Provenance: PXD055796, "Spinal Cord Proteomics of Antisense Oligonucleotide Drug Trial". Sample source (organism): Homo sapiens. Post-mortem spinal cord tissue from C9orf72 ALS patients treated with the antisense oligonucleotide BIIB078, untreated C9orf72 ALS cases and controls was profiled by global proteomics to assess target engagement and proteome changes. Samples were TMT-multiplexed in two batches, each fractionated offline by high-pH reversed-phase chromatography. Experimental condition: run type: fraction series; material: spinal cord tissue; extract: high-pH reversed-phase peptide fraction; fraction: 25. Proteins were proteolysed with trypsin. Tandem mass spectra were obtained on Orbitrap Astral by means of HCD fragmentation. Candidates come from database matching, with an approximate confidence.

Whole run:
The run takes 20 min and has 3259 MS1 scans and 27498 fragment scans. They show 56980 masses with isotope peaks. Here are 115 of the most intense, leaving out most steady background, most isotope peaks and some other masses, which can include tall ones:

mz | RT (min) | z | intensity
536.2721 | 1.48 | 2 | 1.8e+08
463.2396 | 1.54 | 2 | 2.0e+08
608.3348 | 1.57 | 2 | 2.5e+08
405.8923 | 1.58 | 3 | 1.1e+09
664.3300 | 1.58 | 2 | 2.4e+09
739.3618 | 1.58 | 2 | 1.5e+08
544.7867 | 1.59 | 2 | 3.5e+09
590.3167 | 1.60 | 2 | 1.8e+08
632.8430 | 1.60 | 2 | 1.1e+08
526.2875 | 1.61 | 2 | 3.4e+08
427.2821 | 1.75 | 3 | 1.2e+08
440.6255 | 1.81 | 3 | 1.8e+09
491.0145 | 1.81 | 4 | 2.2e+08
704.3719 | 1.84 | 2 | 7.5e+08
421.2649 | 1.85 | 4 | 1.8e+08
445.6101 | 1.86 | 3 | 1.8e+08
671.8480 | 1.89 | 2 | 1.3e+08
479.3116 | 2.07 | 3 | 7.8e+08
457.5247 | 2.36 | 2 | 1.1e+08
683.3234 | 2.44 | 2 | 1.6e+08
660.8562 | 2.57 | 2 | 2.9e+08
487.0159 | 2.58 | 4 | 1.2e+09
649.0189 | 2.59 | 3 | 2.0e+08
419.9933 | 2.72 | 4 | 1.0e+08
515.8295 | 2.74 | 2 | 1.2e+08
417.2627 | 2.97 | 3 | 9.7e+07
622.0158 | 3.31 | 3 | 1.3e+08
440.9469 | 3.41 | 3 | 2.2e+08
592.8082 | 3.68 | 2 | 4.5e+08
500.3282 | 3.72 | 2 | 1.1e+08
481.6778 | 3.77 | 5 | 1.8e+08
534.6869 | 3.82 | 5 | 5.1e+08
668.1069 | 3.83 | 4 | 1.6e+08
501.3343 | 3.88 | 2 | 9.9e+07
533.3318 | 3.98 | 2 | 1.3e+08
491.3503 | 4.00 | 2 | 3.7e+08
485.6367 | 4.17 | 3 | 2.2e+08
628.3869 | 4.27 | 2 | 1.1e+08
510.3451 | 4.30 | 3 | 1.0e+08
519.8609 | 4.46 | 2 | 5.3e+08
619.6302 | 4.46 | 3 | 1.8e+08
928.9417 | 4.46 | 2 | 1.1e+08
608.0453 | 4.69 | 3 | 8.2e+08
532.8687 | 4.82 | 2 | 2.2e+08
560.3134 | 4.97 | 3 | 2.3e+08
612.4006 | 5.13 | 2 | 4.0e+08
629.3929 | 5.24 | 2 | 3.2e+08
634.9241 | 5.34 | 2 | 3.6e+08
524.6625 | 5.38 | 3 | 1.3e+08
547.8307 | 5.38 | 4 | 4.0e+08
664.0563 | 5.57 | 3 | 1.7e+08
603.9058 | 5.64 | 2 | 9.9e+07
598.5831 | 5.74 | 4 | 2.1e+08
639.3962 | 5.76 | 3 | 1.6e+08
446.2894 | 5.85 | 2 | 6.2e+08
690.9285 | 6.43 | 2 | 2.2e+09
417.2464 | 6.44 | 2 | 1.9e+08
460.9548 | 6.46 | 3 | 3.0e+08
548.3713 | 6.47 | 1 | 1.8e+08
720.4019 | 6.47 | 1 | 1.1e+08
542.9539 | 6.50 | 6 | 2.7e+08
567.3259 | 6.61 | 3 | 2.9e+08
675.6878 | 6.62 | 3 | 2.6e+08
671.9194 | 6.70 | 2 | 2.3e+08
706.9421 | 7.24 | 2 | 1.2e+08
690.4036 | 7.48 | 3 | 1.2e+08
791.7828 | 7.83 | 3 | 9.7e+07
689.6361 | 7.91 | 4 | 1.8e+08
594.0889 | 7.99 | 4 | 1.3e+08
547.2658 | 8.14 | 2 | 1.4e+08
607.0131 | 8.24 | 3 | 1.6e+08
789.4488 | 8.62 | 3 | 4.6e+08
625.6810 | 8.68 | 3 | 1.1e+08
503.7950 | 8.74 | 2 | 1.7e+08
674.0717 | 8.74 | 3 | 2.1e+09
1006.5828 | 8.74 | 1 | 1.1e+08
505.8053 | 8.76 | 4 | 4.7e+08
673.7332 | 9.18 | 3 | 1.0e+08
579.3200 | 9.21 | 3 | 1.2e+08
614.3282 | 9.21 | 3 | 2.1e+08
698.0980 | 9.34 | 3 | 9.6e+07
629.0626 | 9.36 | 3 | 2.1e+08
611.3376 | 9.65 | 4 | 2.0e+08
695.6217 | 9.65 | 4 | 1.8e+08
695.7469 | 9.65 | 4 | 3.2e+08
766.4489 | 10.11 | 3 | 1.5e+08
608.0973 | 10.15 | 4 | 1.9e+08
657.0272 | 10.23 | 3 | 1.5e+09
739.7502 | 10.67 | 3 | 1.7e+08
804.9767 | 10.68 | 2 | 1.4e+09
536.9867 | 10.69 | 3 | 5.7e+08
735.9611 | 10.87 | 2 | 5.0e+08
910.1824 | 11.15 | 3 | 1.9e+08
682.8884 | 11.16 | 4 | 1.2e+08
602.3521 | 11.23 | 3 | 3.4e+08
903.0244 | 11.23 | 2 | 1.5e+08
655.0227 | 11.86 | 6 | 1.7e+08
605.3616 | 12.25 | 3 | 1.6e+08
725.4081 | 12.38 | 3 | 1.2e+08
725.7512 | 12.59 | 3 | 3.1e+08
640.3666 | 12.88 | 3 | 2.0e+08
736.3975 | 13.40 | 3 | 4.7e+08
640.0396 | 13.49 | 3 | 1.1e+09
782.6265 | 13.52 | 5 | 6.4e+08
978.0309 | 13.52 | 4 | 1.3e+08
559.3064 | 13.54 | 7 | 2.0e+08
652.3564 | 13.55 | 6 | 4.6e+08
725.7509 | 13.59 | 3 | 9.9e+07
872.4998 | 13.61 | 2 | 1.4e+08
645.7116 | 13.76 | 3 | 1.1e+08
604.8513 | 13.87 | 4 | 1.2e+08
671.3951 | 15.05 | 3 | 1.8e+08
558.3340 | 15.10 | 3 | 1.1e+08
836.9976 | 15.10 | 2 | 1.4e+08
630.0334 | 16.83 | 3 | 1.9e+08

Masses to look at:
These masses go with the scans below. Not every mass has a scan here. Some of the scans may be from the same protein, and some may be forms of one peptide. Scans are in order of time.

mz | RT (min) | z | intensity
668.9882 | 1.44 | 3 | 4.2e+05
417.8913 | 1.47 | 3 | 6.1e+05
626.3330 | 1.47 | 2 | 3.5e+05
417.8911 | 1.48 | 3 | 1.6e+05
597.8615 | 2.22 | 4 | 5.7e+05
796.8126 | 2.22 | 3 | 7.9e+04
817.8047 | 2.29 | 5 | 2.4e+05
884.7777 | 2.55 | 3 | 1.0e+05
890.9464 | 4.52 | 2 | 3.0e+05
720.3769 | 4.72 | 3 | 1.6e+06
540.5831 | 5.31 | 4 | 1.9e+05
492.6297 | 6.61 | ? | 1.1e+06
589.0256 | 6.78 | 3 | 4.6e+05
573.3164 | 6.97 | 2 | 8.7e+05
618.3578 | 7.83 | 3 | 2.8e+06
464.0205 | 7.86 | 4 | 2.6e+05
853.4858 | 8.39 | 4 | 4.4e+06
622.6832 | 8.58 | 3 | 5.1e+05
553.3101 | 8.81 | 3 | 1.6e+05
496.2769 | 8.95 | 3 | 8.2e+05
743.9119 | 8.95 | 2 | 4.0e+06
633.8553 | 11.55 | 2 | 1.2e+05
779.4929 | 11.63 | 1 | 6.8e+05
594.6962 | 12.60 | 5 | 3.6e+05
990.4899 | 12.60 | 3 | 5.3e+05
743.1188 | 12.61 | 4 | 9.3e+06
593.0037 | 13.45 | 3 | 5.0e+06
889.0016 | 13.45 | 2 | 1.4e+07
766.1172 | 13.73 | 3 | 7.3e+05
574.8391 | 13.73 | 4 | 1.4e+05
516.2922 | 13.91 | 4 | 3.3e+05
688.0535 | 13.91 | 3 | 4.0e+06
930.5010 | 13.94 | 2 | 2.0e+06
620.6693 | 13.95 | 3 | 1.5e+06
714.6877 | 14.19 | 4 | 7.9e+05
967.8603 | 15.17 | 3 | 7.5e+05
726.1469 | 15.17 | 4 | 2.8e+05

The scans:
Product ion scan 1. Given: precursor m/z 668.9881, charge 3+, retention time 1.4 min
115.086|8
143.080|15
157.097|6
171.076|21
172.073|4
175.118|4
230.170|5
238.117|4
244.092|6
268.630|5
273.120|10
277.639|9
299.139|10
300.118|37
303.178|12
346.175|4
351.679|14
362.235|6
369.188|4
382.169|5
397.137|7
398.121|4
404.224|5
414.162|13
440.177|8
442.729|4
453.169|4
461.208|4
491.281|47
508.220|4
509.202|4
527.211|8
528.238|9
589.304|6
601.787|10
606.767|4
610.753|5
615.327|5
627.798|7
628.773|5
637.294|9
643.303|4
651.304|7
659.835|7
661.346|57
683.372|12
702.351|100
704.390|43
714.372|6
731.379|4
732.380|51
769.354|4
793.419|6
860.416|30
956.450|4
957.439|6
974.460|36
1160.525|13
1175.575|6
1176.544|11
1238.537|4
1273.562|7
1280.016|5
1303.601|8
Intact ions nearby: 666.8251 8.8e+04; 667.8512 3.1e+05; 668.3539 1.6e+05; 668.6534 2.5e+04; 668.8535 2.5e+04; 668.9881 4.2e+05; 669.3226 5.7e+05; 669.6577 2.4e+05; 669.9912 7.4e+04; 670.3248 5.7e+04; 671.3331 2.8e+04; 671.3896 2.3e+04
Fragment assignments:
mz,ion
175.12,y1
303.18,y3
404.22,y4
589.30,y6
702.35,y7
351.68,y7^2+
860.42,y9
974.46,y10
1160.53,y12
1273.56,y13
637.29,y13^2+
362.24,b1
491.28,b2
661.35,b4
732.38,b5
1303.60,b11
956.45,y10-H2O
957.44,y10-NH3
628.77,y13-NH3^2+
714.37,b5-H2O
704.39,a5
143.08,internal-P(ox)G-CO
171.08,internal-P(ox)G
172.07,internal-NG
244.09,internal-EN
273.12,internal-NGT
300.12,internal-EP(ox)G
414.16,internal-P(ox)GEN
528.24,internal-P(ox)GQTGA
Candidate: (tmtpro)-GEP(ox)GAP(ox)GENGTP(ox)GQTGAR
Probability: 75%
Source protein: Collagen alpha-2(I) chain (COL1A2, P08123), if the peptide is right

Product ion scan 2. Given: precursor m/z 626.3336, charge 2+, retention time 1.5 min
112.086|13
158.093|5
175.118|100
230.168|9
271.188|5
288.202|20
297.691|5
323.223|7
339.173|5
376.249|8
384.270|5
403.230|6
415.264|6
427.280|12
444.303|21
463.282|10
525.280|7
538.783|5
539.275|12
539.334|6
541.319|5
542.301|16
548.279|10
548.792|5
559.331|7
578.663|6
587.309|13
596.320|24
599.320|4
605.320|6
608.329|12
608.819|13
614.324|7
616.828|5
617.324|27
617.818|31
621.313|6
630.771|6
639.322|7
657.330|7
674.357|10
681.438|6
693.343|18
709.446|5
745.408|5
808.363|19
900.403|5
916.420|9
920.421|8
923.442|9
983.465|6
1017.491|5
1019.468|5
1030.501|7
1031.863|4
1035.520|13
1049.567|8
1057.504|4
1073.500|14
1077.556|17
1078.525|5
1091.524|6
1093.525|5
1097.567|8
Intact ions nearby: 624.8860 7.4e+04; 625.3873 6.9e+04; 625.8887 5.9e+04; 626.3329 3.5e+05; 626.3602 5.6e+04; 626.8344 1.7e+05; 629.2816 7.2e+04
Fragment assignments:
mz,ion
175.12,y1
444.30,y3
559.33,y4
674.36,y5
376.25,b1
463.28,b2
693.34,b4
808.36,b5
1077.56,b7
539.28,b7^2+
158.09,y1-NH3
427.28,y3-NH3
541.32,y4-H2O
542.30,y4-NH3
657.33,y5-NH3
617.32,precursor-H2O^2+
617.82,precursor-NH3^2+
112.09,imm(R-NH3)
Candidate: (tmtpro)-ASDDDLRR
Probability: 99%
Source protein: Myotubularin (MTM1, Q13496)

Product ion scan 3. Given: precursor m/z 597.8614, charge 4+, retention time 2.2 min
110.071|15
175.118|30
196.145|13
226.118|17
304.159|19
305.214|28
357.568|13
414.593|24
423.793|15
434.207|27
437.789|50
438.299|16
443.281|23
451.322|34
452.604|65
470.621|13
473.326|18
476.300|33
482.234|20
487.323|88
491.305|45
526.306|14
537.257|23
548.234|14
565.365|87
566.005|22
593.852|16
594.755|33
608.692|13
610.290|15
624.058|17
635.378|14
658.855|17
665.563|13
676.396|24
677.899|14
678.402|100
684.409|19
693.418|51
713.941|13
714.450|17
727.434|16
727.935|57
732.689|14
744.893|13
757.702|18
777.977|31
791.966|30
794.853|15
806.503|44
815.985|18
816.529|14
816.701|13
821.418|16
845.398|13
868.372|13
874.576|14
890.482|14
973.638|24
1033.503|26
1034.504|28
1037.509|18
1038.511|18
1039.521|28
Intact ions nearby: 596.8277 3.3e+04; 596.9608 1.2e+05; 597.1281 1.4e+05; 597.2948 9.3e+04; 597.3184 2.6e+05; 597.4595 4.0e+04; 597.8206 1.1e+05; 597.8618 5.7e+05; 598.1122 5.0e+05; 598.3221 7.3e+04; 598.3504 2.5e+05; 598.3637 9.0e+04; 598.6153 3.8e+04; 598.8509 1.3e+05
Fragment assignments:
mz,ion
451.32,y1
565.37,y2
693.42,y3
806.50,y4
874.58,b2
437.79,b2^2+
973.64,b3
487.32,b3^2+
357.57,b4^3+
414.59,b7^3+
678.40,b8^2+
452.60,b8^3+
727.94,b9^2+
791.97,b10^2+
566.01,b11^3+
608.69,b12^3+
676.40,y3-NH3
482.23,internal-PGGGNV
110.07,imm(H)
305.21,cleaved tag
Candidate: (tmtpro)-K(tmtpro)HVPGGGNVQIQNK(tmtpro)
Probability: 99%
Source protein: Microtubule-associated protein 4 (MAP4, P27816)

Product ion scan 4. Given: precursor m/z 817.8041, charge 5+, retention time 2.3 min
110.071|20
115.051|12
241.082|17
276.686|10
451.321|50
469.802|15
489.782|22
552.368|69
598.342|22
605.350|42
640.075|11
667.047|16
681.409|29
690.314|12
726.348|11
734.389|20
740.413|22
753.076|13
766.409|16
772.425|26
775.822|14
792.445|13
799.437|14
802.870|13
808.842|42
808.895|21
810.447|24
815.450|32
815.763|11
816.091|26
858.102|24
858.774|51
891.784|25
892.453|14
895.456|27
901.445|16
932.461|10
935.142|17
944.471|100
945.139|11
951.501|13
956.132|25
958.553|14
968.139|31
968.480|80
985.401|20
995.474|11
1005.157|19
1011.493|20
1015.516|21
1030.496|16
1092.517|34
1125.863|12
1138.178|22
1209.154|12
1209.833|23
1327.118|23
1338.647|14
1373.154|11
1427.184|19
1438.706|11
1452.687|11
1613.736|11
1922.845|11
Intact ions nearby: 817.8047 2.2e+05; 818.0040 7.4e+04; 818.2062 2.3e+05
Fragment assignments:
mz,ion
451.32,y1
552.37,y2
276.69,y2^2+
681.41,y3
810.45,y4
598.34,b5^2+
605.35,b8^3+
734.39,b11^3+
772.43,b13^3+
901.45,b16^3+
944.47,b17^3+
968.14,b18^3+
792.45,y4-H2O
968.48,b18^3+ iso1
Candidate: (tmtpro)-EAK(tmtpro)EEEGK(tmtpro)EEEGGEEEEAEGGEEETK(tmtpro) isolated at M+1
Probability: 90%
Source protein: Neurofilament heavy polypeptide (NEFH, P12036)

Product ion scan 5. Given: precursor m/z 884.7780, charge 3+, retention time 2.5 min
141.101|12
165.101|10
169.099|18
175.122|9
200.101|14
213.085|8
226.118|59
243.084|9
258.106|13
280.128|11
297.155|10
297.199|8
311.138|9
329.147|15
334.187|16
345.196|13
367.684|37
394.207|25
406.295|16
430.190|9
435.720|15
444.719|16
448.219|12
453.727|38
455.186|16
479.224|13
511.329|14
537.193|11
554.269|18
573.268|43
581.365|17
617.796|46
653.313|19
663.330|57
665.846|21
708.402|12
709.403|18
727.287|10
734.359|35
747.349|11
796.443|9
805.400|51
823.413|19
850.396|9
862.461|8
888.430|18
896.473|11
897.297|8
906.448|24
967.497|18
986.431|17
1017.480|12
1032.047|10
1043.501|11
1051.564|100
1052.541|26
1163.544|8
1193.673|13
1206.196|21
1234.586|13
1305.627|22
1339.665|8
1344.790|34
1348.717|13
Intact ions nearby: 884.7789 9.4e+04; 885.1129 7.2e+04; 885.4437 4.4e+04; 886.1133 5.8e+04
Fragment assignments:
mz,ion
709.40,y3
796.44,y4
1051.56,y7
663.33,b4
734.36,b5
805.40,b6
906.45,b7
1163.54,b9
1234.59,b10
1305.63,b11
665.85,y10-NH3^2+
888.43,b7-H2O
1017.48,b8-H2O
258.11,internal-DAA
297.16,internal-APQ
329.15,internal-EQA
394.21,internal-PQAP
430.19,internal-ATEQ
Candidate: (tmtpro)-GEGDAATEQAAPQAPASSEEK(tmtpro)
Probability: 99%
Source protein: Neuromodulin (GAP43, P17677)

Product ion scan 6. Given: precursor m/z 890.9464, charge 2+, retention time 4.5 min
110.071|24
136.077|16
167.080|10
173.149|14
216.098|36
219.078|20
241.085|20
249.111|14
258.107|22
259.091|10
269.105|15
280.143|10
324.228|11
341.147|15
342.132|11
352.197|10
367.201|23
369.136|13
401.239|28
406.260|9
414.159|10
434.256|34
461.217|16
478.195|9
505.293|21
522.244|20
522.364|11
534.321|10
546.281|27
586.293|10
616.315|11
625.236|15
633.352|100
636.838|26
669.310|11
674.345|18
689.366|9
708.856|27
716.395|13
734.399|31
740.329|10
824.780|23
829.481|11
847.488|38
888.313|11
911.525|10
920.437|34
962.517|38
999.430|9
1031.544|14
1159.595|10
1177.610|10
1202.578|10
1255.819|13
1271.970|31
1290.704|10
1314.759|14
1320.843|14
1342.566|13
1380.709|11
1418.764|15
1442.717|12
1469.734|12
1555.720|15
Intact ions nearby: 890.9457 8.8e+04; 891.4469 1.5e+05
Fragment assignments:
mz,ion
434.26,b1
505.29,b2
633.35,b3
734.40,b4
847.49,b5
962.52,b6
1177.61,b8
1290.70,b9
1418.76,b10
216.10,y2-H2O
586.29,y5-H2O
616.32,b3-NH3
716.40,b4-H2O
829.48,b5-H2O
1031.54,b7-H2O
1159.60,b8-H2O
406.26,a1
Candidate: (tmtpro)-EAQTLDSQIQETN
Probability: 99%
Source protein: a variant or close relative of Microtubule-associated protein 4 (MAP4, P27816)

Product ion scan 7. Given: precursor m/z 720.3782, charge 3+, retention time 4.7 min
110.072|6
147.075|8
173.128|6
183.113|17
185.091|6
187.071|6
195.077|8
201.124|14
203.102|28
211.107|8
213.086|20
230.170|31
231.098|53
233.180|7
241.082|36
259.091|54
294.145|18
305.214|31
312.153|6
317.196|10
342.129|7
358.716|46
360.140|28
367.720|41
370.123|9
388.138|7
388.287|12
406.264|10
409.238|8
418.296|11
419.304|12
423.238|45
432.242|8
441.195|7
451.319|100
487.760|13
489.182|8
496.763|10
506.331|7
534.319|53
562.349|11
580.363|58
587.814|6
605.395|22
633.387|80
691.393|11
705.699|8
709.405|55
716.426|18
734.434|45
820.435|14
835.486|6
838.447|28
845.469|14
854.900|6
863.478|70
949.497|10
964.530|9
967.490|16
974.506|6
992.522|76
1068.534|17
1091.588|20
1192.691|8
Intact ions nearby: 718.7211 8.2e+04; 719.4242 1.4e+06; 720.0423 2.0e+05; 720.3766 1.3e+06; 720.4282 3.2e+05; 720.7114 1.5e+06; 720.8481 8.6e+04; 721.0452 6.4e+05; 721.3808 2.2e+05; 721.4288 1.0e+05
Fragment assignments:
mz,ion
451.32,y1
580.36,y2
709.41,y3
838.45,y4
967.49,y5
1068.53,y6
406.26,b1
534.32,b2
633.39,b3
734.43,b4
863.48,b5
992.52,b6
1091.59,b7
562.35,y2-H2O
691.39,y3-H2O
820.44,y4-H2O
716.43,b4-H2O
845.47,b5-H2O
974.51,b6-H2O
605.40,a3
835.49,a5
964.53,a6
173.13,internal-VT-CO
183.11,internal-VT-H2O
201.12,internal-VT
203.10,internal-TE-CO
213.09,internal-TE-H2O
231.10,internal-TE
241.08,internal-EE-H2O
259.09,internal-EE
342.13,internal-TEE-H2O
360.14,internal-TEE
489.18,internal-TEEE
305.21,cleaved tag
Candidate: (tmtpro)-TQVTEEVTEEEEK(tmtpro)
Probability: 99%
Source protein: Neurofilament heavy polypeptide (NEFH, P12036)

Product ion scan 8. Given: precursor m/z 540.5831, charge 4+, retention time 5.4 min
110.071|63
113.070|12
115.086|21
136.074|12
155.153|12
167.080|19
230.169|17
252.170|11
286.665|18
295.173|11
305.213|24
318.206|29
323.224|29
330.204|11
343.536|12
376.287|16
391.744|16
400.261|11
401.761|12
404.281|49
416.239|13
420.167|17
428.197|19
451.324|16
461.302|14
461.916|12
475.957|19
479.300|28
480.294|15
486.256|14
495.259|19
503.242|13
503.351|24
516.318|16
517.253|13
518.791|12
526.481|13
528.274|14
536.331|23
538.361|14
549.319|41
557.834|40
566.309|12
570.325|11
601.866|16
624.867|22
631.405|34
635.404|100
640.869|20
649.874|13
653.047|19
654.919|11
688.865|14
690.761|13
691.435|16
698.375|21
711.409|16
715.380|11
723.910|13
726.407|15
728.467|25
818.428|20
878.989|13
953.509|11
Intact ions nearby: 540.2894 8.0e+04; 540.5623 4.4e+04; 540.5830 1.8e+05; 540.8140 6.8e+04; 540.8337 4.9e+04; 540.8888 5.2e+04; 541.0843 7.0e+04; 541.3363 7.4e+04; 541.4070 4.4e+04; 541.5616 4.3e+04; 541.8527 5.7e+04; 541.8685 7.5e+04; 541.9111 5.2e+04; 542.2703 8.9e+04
Fragment assignments:
mz,ion
451.32,y1
538.36,y2
635.40,y3
318.21,y3^2+
601.87,y8^2+
728.47,b4
400.26,b5^2+
479.30,b7^2+
557.83,b8^2+
649.87,b10^2+
391.74,b5-NH3^2+
549.32,b8-NH3^2+
640.87,b10-H2O^2+
536.33,precursor-NH3^4+
305.21,cleaved tag
Candidate: (tmtpro)-RPAVASAR(cit)PSILPSK(tmtpro)
Probability: 85%
Source protein: Microtubule-associated protein 4 (MAP4, P27816)

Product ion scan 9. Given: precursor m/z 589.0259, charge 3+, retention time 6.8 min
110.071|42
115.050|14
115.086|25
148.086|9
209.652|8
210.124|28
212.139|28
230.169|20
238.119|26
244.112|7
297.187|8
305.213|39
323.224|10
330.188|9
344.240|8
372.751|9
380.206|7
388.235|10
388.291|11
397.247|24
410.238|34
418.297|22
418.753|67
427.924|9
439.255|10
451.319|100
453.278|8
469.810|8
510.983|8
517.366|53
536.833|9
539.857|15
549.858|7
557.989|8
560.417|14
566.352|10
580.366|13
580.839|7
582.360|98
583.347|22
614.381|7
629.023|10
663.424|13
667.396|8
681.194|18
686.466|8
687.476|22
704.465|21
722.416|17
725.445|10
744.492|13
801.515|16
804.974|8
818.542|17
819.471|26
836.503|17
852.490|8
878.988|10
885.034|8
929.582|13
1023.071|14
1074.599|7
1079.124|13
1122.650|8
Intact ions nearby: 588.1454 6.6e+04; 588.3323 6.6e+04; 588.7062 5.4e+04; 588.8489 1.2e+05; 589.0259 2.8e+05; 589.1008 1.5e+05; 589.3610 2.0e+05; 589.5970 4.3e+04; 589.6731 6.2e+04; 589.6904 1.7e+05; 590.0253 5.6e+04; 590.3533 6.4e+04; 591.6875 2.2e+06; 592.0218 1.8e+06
Fragment assignments:
mz,ion
451.32,y1
582.36,y2
418.30,b1
517.37,b2
687.48,b4
744.49,b5
801.52,b6
583.35,precursor-NH3^3+
305.21,cleaved tag
Candidate: (tmtpro)-LVAVGGQ(deam)PRMK(tmtpro)
Probability: 75%
Lower-ranked matches: (tmtpro)-LVAVGGQPRMK(tmtpro) isolated at M+1 (10%)
The 1 Da shift has two readings: isotope or deamidation.
Source protein: Nicotinate phosphoribosyltransferase (NAPRT, Q6XQN6)

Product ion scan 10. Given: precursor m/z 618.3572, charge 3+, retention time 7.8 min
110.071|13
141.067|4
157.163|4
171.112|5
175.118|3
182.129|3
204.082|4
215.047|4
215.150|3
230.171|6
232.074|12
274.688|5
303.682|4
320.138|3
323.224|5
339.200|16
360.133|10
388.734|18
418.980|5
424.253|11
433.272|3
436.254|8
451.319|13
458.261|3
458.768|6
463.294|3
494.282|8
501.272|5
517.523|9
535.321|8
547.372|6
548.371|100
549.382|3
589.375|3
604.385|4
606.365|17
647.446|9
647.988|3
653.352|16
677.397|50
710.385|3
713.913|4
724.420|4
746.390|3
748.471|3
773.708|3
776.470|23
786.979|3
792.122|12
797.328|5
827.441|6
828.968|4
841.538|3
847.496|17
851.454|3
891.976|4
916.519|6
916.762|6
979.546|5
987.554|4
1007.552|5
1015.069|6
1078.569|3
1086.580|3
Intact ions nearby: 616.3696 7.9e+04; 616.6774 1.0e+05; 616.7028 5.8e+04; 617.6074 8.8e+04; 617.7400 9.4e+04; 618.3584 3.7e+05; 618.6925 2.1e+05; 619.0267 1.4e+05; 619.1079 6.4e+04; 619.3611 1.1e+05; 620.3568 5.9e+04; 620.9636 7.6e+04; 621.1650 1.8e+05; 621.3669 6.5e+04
Fragment assignments:
mz,ion
451.32,y1
548.37,y2
274.69,y2^2+
647.45,y3
436.25,b1
535.32,b2
606.37,b3
677.40,b4
776.47,b5
847.50,b6
1007.55,b7
1078.57,b8
748.47,a5
171.11,internal-VA
204.08,internal-AC(cam)-CO
232.07,internal-AC(cam)
360.13,internal-C(cam)AQ
Candidate: (tmtpro)-MVAAVAC(cam)AQVPK(tmtpro)
Probability: 99%
Source protein: Methylcrotonoyl-CoA carboxylase beta chain, mitochondrial (MCCC2, Q9HCC0)

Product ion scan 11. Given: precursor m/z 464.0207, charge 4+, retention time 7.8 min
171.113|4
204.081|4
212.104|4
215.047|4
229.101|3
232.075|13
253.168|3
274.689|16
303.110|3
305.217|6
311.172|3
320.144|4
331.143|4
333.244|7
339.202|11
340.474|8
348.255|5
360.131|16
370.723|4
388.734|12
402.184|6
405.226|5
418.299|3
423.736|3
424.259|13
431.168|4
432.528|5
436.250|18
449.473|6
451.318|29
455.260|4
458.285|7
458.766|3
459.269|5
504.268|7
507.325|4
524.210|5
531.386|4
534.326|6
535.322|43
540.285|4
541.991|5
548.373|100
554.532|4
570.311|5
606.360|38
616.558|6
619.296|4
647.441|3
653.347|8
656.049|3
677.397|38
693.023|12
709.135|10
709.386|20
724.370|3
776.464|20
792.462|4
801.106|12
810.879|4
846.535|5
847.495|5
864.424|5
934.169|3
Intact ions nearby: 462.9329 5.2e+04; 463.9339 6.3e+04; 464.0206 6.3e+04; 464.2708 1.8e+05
The same neutral mass as scan 10, in a different charge state and at about the same time. Shared peaks include that scan's b3, b4, b5, b6, y1, y2, y2^2+ and y3.
Fragment assignments:
mz,ion
451.32,y1
548.37,y2
274.69,y2^2+
647.44,y3
846.54,y5
436.25,b1
535.32,b2
606.36,b3
677.40,b4
776.46,b5
847.50,b6
507.33,a2
171.11,internal-VA
204.08,internal-AC(cam)-CO
232.08,internal-AC(cam)
303.11,internal-AC(cam)A
331.14,internal-VAC(cam)
360.13,internal-C(cam)AQ
431.17,internal-AC(cam)AQ
Candidate: (tmtpro)-MVAAVAC(cam)AQVPK(tmtpro)
Probability: 99%
Source protein: Methylcrotonoyl-CoA carboxylase beta chain, mitochondrial (MCCC2, Q9HCC0)

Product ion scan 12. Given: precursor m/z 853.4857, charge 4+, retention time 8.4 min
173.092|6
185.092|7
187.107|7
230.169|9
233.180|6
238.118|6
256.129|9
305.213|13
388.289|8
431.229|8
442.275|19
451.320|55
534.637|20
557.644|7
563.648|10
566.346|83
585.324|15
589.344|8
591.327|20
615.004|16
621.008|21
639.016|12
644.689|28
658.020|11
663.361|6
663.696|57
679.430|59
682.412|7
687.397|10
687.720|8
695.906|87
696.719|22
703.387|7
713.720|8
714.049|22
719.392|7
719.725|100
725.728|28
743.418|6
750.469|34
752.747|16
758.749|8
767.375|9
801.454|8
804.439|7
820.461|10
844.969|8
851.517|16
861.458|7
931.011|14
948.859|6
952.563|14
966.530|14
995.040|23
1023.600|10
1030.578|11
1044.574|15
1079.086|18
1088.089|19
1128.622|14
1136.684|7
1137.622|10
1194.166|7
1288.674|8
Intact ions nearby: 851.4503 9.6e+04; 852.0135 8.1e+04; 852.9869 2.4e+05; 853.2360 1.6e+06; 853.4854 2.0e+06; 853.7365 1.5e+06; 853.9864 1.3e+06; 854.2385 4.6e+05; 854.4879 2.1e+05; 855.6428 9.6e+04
Fragment assignments:
mz,ion
451.32,y1
566.35,y2
679.43,y3
750.47,y4
851.52,y5
952.56,y6
1023.60,y7
1136.68,y8
442.28,b1
589.34,b2
703.39,b3
804.44,b4
861.46,b5
431.23,b5^2+
695.91,b7^2+
801.45,b9^2+
534.64,b9^3+
844.97,b10^2+
563.65,b10^3+
931.01,b12^2+
621.01,b12^3+
966.53,b13^2+
644.69,b13^3+
995.04,b14^2+
663.70,b14^3+
1044.57,b15^2+
696.72,b15^3+
1088.09,b16^2+
725.73,b16^3+
1137.62,b17^2+
758.75,b17^3+
1194.17,b18^2+
948.86,b23^3+
687.40,b7-NH3^2+
1079.09,b16-H2O^2+
1128.62,b17-H2O^2+
173.09,internal-TA
187.11,internal-VS
238.12,internal-TGP-H2O
256.13,internal-TGP
305.21,cleaved tag
Candidate: (tmtpro)-HFNTGPK(tmtpro)PNSTAAGVSVIATTALDK(tmtpro) isolated at M+1
Probability: 99%
Source protein: Serine/threonine-protein kinase DCLK1 (DCLK1, O15075)

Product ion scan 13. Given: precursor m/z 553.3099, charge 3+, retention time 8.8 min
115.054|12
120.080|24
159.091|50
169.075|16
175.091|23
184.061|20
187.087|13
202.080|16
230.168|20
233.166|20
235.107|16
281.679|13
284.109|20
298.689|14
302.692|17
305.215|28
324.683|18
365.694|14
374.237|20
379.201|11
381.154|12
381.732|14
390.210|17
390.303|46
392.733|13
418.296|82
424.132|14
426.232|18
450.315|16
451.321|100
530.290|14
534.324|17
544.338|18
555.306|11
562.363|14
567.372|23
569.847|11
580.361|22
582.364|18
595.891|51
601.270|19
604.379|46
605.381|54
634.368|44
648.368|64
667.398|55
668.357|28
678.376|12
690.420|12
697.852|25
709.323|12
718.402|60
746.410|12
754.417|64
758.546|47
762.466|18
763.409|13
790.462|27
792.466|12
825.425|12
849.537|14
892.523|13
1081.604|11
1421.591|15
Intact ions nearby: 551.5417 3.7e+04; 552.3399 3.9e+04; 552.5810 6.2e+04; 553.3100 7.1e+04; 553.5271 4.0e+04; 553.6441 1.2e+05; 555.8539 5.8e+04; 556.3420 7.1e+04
Fragment assignments:
mz,ion
451.32,y1
580.36,y2
667.40,y3
754.42,y4
418.30,b1
604.38,b2
790.46,b3
562.36,y2-H2O
281.68,y2-H2O^2+
426.23,y5-NH3^2+
390.30,a1
762.47,a3
159.09,imm(W)
305.22,cleaved tag
Candidate: (tmtpro)-LWWNSSEK(tmtpro)
Probability: 99%
Source protein: E3 ubiquitin-protein ligase listerin (LTN1, O94822)

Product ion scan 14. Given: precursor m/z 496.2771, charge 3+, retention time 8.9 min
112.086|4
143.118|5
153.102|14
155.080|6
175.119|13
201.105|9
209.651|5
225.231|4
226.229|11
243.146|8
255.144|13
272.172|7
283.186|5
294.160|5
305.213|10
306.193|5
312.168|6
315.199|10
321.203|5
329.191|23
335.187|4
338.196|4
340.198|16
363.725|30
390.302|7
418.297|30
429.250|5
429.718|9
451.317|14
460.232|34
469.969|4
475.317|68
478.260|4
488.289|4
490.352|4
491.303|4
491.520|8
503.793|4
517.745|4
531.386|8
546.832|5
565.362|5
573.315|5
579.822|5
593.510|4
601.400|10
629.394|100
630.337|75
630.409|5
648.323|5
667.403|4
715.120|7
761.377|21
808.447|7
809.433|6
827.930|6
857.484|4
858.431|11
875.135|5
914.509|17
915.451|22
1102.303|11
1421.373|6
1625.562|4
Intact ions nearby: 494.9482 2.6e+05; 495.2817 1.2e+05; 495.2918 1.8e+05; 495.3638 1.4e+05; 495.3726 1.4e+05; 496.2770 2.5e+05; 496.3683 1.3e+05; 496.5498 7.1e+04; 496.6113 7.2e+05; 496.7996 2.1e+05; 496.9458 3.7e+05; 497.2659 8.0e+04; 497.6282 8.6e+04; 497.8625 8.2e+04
Fragment assignments:
mz,ion
175.12,y1
272.17,y2
329.19,y3
460.23,y4
573.32,y5
630.34,y6
761.38,y7
858.43,y8
429.72,y8^2+
915.45,y9
418.30,b1
475.32,b2
629.39,b4
857.48,b6
914.51,b7
255.14,y2-NH3
312.17,y3-NH3
390.30,a1
601.40,a4
155.08,internal-GP
112.09,imm(R-NH3)
305.21,cleaved tag
Candidate: (tmtpro)-LGPGPMGLMGPR
Probability: 99%
Source protein: Collagen alpha-2(I) chain (COL1A2, P08123)

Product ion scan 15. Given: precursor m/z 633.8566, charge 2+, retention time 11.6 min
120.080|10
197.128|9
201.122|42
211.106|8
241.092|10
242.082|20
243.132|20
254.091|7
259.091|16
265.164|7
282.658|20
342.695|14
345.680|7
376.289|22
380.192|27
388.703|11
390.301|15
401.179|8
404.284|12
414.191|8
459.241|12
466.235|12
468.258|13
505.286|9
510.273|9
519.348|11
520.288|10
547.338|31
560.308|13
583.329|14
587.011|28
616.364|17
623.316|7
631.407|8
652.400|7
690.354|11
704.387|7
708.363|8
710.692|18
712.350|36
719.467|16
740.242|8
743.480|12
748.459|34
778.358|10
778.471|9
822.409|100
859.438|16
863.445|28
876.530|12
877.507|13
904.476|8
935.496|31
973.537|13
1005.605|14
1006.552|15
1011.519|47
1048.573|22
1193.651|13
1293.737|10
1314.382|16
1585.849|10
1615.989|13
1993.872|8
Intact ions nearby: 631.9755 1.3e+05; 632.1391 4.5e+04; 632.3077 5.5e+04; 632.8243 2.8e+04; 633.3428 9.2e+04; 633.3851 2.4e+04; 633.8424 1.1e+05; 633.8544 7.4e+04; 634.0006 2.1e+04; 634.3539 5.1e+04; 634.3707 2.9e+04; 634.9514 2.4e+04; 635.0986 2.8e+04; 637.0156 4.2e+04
Fragment assignments:
mz,ion
863.45,y8
404.28,b1
708.36,b4
822.41,b5
935.50,b6
1048.57,b7
201.12,y2-H2O
690.35,b4-H2O
376.29,a1
Candidate: (tmtpro)-VC(cam)GSNLLSI
Probability: 95%
Source protein: Myelin proteolipid protein (PLP1, P60201)

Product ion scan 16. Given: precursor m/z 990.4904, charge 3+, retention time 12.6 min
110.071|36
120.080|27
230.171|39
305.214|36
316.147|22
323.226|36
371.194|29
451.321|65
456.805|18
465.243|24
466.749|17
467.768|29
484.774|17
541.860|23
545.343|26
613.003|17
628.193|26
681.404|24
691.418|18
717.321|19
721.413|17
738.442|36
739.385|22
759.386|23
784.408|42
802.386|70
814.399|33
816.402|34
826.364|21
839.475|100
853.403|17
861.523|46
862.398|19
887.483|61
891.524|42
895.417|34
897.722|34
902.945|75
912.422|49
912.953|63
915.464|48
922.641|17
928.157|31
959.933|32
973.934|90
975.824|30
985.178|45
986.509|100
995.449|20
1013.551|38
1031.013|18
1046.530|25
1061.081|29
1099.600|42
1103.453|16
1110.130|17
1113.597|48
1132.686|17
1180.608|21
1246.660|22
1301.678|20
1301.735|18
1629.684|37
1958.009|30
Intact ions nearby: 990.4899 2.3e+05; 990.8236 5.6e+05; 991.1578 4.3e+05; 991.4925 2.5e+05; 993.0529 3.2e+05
Fragment assignments:
mz,ion
451.32,y1
681.40,y3
738.44,y4
839.48,y5
862.40,y13^2+
465.24,b1
759.39,b3
816.40,b4
915.46,b5
986.51,b6
1099.60,b7
1246.66,b8
973.93,b14^2+
721.41,y4-NH3
853.40,y13-H2O^2+
110.07,imm(H)
120.08,imm(F)
305.21,cleaved tag
Candidate: (tmtpro)-C(cam)FFGVALFC(cam)GC(cam)GHEALTGTEK(tmtpro)
Probability: 99%
Source protein: Myelin proteolipid protein (PLP1, P60201)

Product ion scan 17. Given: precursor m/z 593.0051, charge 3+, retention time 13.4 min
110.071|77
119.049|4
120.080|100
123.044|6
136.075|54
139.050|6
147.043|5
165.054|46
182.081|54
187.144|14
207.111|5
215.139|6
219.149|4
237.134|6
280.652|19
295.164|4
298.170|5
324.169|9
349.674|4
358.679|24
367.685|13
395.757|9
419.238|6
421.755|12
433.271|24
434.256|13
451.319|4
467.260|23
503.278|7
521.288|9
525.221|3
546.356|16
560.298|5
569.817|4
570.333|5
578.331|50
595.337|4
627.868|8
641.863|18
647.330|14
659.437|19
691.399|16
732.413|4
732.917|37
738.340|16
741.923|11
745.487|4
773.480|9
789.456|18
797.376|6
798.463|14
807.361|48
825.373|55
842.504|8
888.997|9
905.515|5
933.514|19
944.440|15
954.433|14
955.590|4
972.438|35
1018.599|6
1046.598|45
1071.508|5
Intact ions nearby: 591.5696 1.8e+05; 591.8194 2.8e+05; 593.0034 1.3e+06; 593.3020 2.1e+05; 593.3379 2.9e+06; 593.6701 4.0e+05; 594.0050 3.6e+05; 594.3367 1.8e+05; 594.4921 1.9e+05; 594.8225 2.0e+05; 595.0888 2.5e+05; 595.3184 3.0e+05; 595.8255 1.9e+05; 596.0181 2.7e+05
Fragment assignments:
mz,ion
182.08,y1
295.16,y2
433.27,b1
546.36,b2
659.44,b3
773.48,b4
933.51,b5
1046.60,b6
641.86,b8^2+
691.40,b9^2+
741.92,b10^2+
798.46,b11^2+
732.92,b10-H2O^2+
789.46,b11-H2O^2+
745.49,a4
905.52,a5
1018.60,a6
889.00,precursor^2+
525.22,internal-NC(cam)LH
110.07,imm(H)
136.08,imm(Y)
Candidate: (tmtpro)-QLLNC(cam)LHVVTLY
Probability: 99%
Source protein: Glycogen phosphorylase, brain form (PYGB, P11216)

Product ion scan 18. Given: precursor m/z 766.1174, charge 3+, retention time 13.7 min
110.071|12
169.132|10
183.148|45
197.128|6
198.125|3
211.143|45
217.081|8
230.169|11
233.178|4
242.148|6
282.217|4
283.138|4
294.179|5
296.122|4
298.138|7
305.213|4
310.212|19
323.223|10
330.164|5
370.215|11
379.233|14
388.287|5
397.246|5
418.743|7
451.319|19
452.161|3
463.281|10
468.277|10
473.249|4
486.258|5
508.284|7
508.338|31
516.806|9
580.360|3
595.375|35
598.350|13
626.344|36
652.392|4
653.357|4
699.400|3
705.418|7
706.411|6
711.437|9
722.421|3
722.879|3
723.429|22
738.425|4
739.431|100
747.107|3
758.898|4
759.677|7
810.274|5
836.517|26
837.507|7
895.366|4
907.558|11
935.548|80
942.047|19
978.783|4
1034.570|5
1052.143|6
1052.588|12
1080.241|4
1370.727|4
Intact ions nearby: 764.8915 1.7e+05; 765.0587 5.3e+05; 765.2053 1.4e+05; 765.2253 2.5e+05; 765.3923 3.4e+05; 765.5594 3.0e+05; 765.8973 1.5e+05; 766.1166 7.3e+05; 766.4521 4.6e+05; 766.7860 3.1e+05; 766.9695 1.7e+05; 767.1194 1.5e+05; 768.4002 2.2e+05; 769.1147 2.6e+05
Fragment assignments:
mz,ion
451.32,y1
508.34,y2
595.38,y3
723.43,y4
836.52,y5
1052.59,y7
463.28,b2
626.34,b3
739.43,b4
935.55,b6
705.42,y4-H2O
706.41,y4-NH3
1034.57,y7-H2O
722.42,y11-NH3^2+
598.35,a3
711.44,a4
907.56,a6
169.13,internal-PV-CO
183.15,internal-IP-CO
197.13,internal-PV
211.14,internal-IP
217.08,internal-SE
242.15,internal-LQ
294.18,internal-PVP
310.21,internal-IPV
330.16,internal-SEL
397.25,internal-PIVS
305.21,cleaved tag
Candidate: (tmtpro)-GTYIPVPIVSELQSGK(tmtpro)
Probability: 99%
Source protein: Coagulation factor XIII A chain (F13A1, P00488)

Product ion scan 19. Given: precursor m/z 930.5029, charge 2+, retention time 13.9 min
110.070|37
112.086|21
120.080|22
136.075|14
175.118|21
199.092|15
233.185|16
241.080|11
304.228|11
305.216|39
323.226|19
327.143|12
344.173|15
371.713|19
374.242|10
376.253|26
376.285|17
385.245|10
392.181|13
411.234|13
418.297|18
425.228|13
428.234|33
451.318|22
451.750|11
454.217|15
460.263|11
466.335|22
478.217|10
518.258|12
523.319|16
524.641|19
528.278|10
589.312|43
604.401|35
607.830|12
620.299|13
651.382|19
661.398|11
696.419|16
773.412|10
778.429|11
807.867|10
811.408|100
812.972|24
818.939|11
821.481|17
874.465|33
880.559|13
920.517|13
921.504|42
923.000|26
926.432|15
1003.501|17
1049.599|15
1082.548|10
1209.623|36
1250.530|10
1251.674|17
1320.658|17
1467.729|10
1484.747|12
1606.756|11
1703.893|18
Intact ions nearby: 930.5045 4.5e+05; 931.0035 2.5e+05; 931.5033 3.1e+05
Fragment assignments:
mz,ion
175.12,y1
460.26,y3
811.41,y6
926.43,y7
1209.62,y10
1484.75,y12
376.25,b1
523.32,b2
651.38,b3
821.48,b5
1049.60,b7
344.17,y2-NH3
1320.66,y11-NH3
1467.73,y12-NH3
112.09,imm(R-NH3)
120.08,imm(F)
136.08,imm(Y)
305.22,cleaved tag
Candidate: (tmtpro)-AFQGLLDTYSVWR
Probability: 99%
Source protein: Nicotinate phosphoribosyltransferase (NAPRT, Q6XQN6)

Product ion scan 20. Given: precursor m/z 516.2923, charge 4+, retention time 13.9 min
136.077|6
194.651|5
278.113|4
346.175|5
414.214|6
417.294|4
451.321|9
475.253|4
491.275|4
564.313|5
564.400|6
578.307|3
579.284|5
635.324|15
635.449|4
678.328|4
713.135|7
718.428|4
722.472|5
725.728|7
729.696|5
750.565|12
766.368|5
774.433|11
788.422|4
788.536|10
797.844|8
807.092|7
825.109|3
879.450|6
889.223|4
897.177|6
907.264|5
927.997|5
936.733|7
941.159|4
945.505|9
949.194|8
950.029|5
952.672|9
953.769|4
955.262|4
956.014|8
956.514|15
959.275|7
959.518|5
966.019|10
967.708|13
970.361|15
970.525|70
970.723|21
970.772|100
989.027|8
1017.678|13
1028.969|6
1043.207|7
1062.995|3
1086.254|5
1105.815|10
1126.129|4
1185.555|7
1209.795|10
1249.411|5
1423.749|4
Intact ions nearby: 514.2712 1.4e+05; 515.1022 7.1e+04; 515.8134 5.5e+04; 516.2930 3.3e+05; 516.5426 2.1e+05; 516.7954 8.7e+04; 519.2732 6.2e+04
Fragment assignments:
mz,ion
451.32,y1
564.40,y2
722.47,y4
491.28,b2
578.31,b3
635.32,b4
766.37,b5
879.45,b6
136.08,imm(Y)
Candidate: (tmtpro)-DASGMLYNLASAIK(tmtpro)
Probability: 90%
Source protein: Serine/threonine-protein kinase DCLK1 (DCLK1, O15075)

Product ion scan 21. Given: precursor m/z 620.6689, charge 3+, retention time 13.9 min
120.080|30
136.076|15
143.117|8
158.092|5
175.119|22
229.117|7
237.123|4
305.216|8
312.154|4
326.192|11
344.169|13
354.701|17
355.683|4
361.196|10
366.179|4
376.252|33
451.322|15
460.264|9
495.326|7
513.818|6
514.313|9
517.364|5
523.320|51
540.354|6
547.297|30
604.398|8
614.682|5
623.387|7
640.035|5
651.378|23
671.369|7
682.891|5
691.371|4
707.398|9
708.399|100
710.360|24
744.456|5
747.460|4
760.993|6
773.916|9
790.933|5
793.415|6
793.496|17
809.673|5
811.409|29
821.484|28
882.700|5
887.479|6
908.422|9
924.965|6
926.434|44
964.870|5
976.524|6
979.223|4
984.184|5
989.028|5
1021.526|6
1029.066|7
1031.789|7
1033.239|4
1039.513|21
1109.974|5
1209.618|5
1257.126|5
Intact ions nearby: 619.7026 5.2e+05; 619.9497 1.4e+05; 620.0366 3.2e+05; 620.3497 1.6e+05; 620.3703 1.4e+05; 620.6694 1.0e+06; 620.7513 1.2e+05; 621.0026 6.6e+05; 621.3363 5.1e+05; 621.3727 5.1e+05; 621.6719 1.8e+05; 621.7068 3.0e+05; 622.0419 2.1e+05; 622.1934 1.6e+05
The same neutral mass as scan 19, at another charge and at about the same time. Shared peaks include scan 19's b2, b3, b5, y1, y3, y6, y7 and y10.
Fragment assignments:
mz,ion
175.12,y1
361.20,y2
460.26,y3
547.30,y4
710.36,y5
355.68,y5^2+
811.41,y6
926.43,y7
1039.51,y8
1209.62,y10
376.25,b1
523.32,b2
651.38,b3
708.40,b4
821.48,b5
158.09,y1-NH3
344.17,y2-NH3
908.42,y7-H2O
691.37,b4-NH3
495.33,a2
623.39,a3
229.12,internal-LD
120.08,imm(F)
136.08,imm(Y)
305.22,cleaved tag
Candidate: (tmtpro)-AFQGLLDTYSVWR
Probability: 99%
Source protein: Nicotinate phosphoribosyltransferase (NAPRT, Q6XQN6)

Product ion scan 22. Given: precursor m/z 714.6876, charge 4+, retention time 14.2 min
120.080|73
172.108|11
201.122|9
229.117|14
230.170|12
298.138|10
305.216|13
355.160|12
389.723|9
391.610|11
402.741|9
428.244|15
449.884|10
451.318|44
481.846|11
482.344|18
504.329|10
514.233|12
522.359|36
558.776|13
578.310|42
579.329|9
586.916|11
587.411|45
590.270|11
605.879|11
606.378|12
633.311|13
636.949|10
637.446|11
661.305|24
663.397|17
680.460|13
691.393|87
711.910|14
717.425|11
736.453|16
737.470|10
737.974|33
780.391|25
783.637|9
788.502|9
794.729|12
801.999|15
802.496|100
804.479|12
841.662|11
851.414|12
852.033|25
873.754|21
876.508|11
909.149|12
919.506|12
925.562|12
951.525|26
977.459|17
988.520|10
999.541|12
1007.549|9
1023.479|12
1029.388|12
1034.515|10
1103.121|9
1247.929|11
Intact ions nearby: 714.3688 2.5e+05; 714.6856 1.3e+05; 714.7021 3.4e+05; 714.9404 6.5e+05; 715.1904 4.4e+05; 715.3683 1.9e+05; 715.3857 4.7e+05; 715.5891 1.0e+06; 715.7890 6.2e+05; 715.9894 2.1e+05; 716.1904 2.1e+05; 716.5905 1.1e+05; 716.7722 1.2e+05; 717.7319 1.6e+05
Fragment assignments:
mz,ion
451.32,y1
522.36,y2
736.45,y4
482.34,b3^2+
587.41,b5^2+
636.95,b6^2+
680.46,b7^2+
737.97,b8^2+
802.50,b9^2+
852.03,b10^2+
925.56,b11^2+
120.08,imm(F)
305.22,cleaved tag
637.45,b6^2+ iso1
Candidate: (tmtpro)-K(tmtpro)LLPLVSDEVFIRDVAK(tmtpro) isolated at M+1
Probability: 90%
Source protein: Glycogen phosphorylase, brain form (PYGB, P11216)

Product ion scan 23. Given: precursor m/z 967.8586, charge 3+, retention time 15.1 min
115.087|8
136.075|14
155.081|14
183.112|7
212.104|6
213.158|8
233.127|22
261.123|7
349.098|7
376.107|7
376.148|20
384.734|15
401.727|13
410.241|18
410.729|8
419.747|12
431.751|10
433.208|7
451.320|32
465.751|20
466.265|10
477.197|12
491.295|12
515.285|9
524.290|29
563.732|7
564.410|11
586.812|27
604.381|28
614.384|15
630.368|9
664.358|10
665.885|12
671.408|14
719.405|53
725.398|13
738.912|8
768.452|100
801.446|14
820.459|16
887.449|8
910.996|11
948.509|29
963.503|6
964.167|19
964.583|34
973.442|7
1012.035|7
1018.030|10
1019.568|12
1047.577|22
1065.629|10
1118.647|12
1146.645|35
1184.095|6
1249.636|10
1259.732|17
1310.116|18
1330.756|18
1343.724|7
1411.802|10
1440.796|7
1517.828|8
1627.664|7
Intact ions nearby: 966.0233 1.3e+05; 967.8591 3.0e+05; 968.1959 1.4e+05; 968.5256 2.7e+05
Fragment assignments:
mz,ion
451.32,y1
614.38,y2
671.41,y3
768.45,y4
384.73,y4^2+
964.58,y6
1065.63,y7
1343.72,y9
1440.80,y10
491.30,b1
604.38,b2
719.41,b3
820.46,b4
948.51,b5
1047.58,b6
1146.65,b7
1259.73,b8
1330.76,b9
155.08,internal-PG
213.16,internal-VL
233.13,internal-PY-CO
261.12,internal-PY
376.15,internal-PYD
477.20,internal-PYDT
136.08,imm(Y)
Candidate: (tmtpro)-WLDTQVVLAMPYDTPVPGYK(tmtpro)
Probability: 99%
Source protein: Glycogen phosphorylase, brain form (PYGB, P11216)

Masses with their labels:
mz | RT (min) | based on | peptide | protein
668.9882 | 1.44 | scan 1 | (tmtpro)-GEP(ox)GAP(ox)GENGTP(ox)GQTGAR (uncertain) | COL1A2, if the peptide is right
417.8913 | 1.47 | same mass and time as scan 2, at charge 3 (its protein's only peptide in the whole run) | (tmtpro)-ASDDDLRR | MTM1 (rests on one peptide)
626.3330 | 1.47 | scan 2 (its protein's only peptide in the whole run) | (tmtpro)-ASDDDLRR | MTM1 (rests on one peptide)
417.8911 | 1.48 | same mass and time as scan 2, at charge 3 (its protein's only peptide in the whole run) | (tmtpro)-ASDDDLRR | MTM1 (rests on one peptide)
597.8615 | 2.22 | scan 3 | (tmtpro)-K(tmtpro)HVPGGGNVQIQNK(tmtpro) | MAP4
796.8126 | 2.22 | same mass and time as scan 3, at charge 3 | (tmtpro)-K(tmtpro)HVPGGGNVQIQNK(tmtpro) | MAP4
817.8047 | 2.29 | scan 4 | (tmtpro)-EAK(tmtpro)EEEGK(tmtpro)EEEGGEEEEAEGGEEETK(tmtpro) isolated at M+1 | NEFH
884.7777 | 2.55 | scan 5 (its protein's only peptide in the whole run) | (tmtpro)-GEGDAATEQAAPQAPASSEEK(tmtpro) | GAP43 (rests on one peptide)
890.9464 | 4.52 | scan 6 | (tmtpro)-EAQTLDSQIQETN | a variant or close relative of MAP4
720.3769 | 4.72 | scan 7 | (tmtpro)-TQVTEEVTEEEEK(tmtpro) | NEFH
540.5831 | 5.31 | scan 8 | (tmtpro)-RPAVASAR(cit)PSILPSK(tmtpro) | MAP4
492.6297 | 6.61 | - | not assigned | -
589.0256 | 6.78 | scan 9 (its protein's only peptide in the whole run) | (tmtpro)-LVAVGGQ(deam)PRMK(tmtpro) (uncertain) | NAPRT (rests on one peptide)
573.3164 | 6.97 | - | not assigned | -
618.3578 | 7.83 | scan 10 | (tmtpro)-MVAAVAC(cam)AQVPK(tmtpro) | MCCC2
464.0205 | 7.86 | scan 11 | (tmtpro)-MVAAVAC(cam)AQVPK(tmtpro) | MCCC2
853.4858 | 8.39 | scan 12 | (tmtpro)-HFNTGPK(tmtpro)PNSTAAGVSVIATTALDK(tmtpro) isolated at M+1 | DCLK1
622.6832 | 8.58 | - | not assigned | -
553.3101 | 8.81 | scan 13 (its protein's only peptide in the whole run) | (tmtpro)-LWWNSSEK(tmtpro) | LTN1 (rests on one peptide)
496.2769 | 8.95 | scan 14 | (tmtpro)-LGPGPMGLMGPR | COL1A2
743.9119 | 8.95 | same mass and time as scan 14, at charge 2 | (tmtpro)-LGPGPMGLMGPR | COL1A2
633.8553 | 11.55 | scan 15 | (tmtpro)-VC(cam)GSNLLSI | PLP1
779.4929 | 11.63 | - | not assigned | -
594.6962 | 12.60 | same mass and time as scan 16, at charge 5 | (tmtpro)-C(cam)FFGVALFC(cam)GC(cam)GHEALTGTEK(tmtpro) | PLP1
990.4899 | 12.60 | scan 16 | (tmtpro)-C(cam)FFGVALFC(cam)GC(cam)GHEALTGTEK(tmtpro) | PLP1
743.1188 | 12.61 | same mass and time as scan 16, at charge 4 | (tmtpro)-C(cam)FFGVALFC(cam)GC(cam)GHEALTGTEK(tmtpro) | PLP1
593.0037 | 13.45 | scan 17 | (tmtpro)-QLLNC(cam)LHVVTLY | PYGB
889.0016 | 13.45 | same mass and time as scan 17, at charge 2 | (tmtpro)-QLLNC(cam)LHVVTLY | PYGB
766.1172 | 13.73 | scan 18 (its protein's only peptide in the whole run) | (tmtpro)-GTYIPVPIVSELQSGK(tmtpro) | F13A1 (rests on one peptide)
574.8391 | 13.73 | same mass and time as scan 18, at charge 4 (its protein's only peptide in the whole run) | (tmtpro)-GTYIPVPIVSELQSGK(tmtpro) | F13A1 (rests on one peptide)
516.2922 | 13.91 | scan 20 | (tmtpro)-DASGMLYNLASAIK(tmtpro) | DCLK1
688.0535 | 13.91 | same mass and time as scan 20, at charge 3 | (tmtpro)-DASGMLYNLASAIK(tmtpro) | DCLK1
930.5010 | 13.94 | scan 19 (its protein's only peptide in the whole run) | (tmtpro)-AFQGLLDTYSVWR | NAPRT (rests on one peptide)
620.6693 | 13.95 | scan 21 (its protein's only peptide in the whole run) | (tmtpro)-AFQGLLDTYSVWR | NAPRT (rests on one peptide)
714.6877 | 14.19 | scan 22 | (tmtpro)-K(tmtpro)LLPLVSDEVFIRDVAK(tmtpro) isolated at M+1 | PYGB
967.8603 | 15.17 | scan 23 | (tmtpro)-WLDTQVVLAMPYDTPVPGYK(tmtpro) | PYGB
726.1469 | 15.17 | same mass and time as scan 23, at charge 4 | (tmtpro)-WLDTQVVLAMPYDTPVPGYK(tmtpro) | PYGB

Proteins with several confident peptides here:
- Scans 3, 6 and 8: 3 peptides of Microtubule-associated protein 4 (MAP4, P27816) or of its close relatives.
- Scans 4 and 7: 2 peptides of Neurofilament heavy polypeptide (NEFH, P12036). These scans cover residues 464-502 of its 1020 residues.
- Scans 9, 19 and 21: 2 peptides of Nicotinate phosphoribosyltransferase (NAPRT, Q6XQN6). These scans cover residues 282-294 and 397-407 of its 538 residues.
- Scans 12 and 20: 2 peptides of Serine/threonine-protein kinase DCLK1 (DCLK1, O15075). These scans cover residues 487-500 and 668-692 of its 740 residues.
- Scans 15 and 16: 2 peptides of Myelin proteolipid protein (PLP1, P60201). These scans cover residues 25-45 and 219-227 of its 277 residues.
- Scans 17, 22 and 23: 3 peptides of Glycogen phosphorylase, brain form (PYGB, P11216). These scans cover residues 216-235, 521-537 and 577-588 of its 843 residues.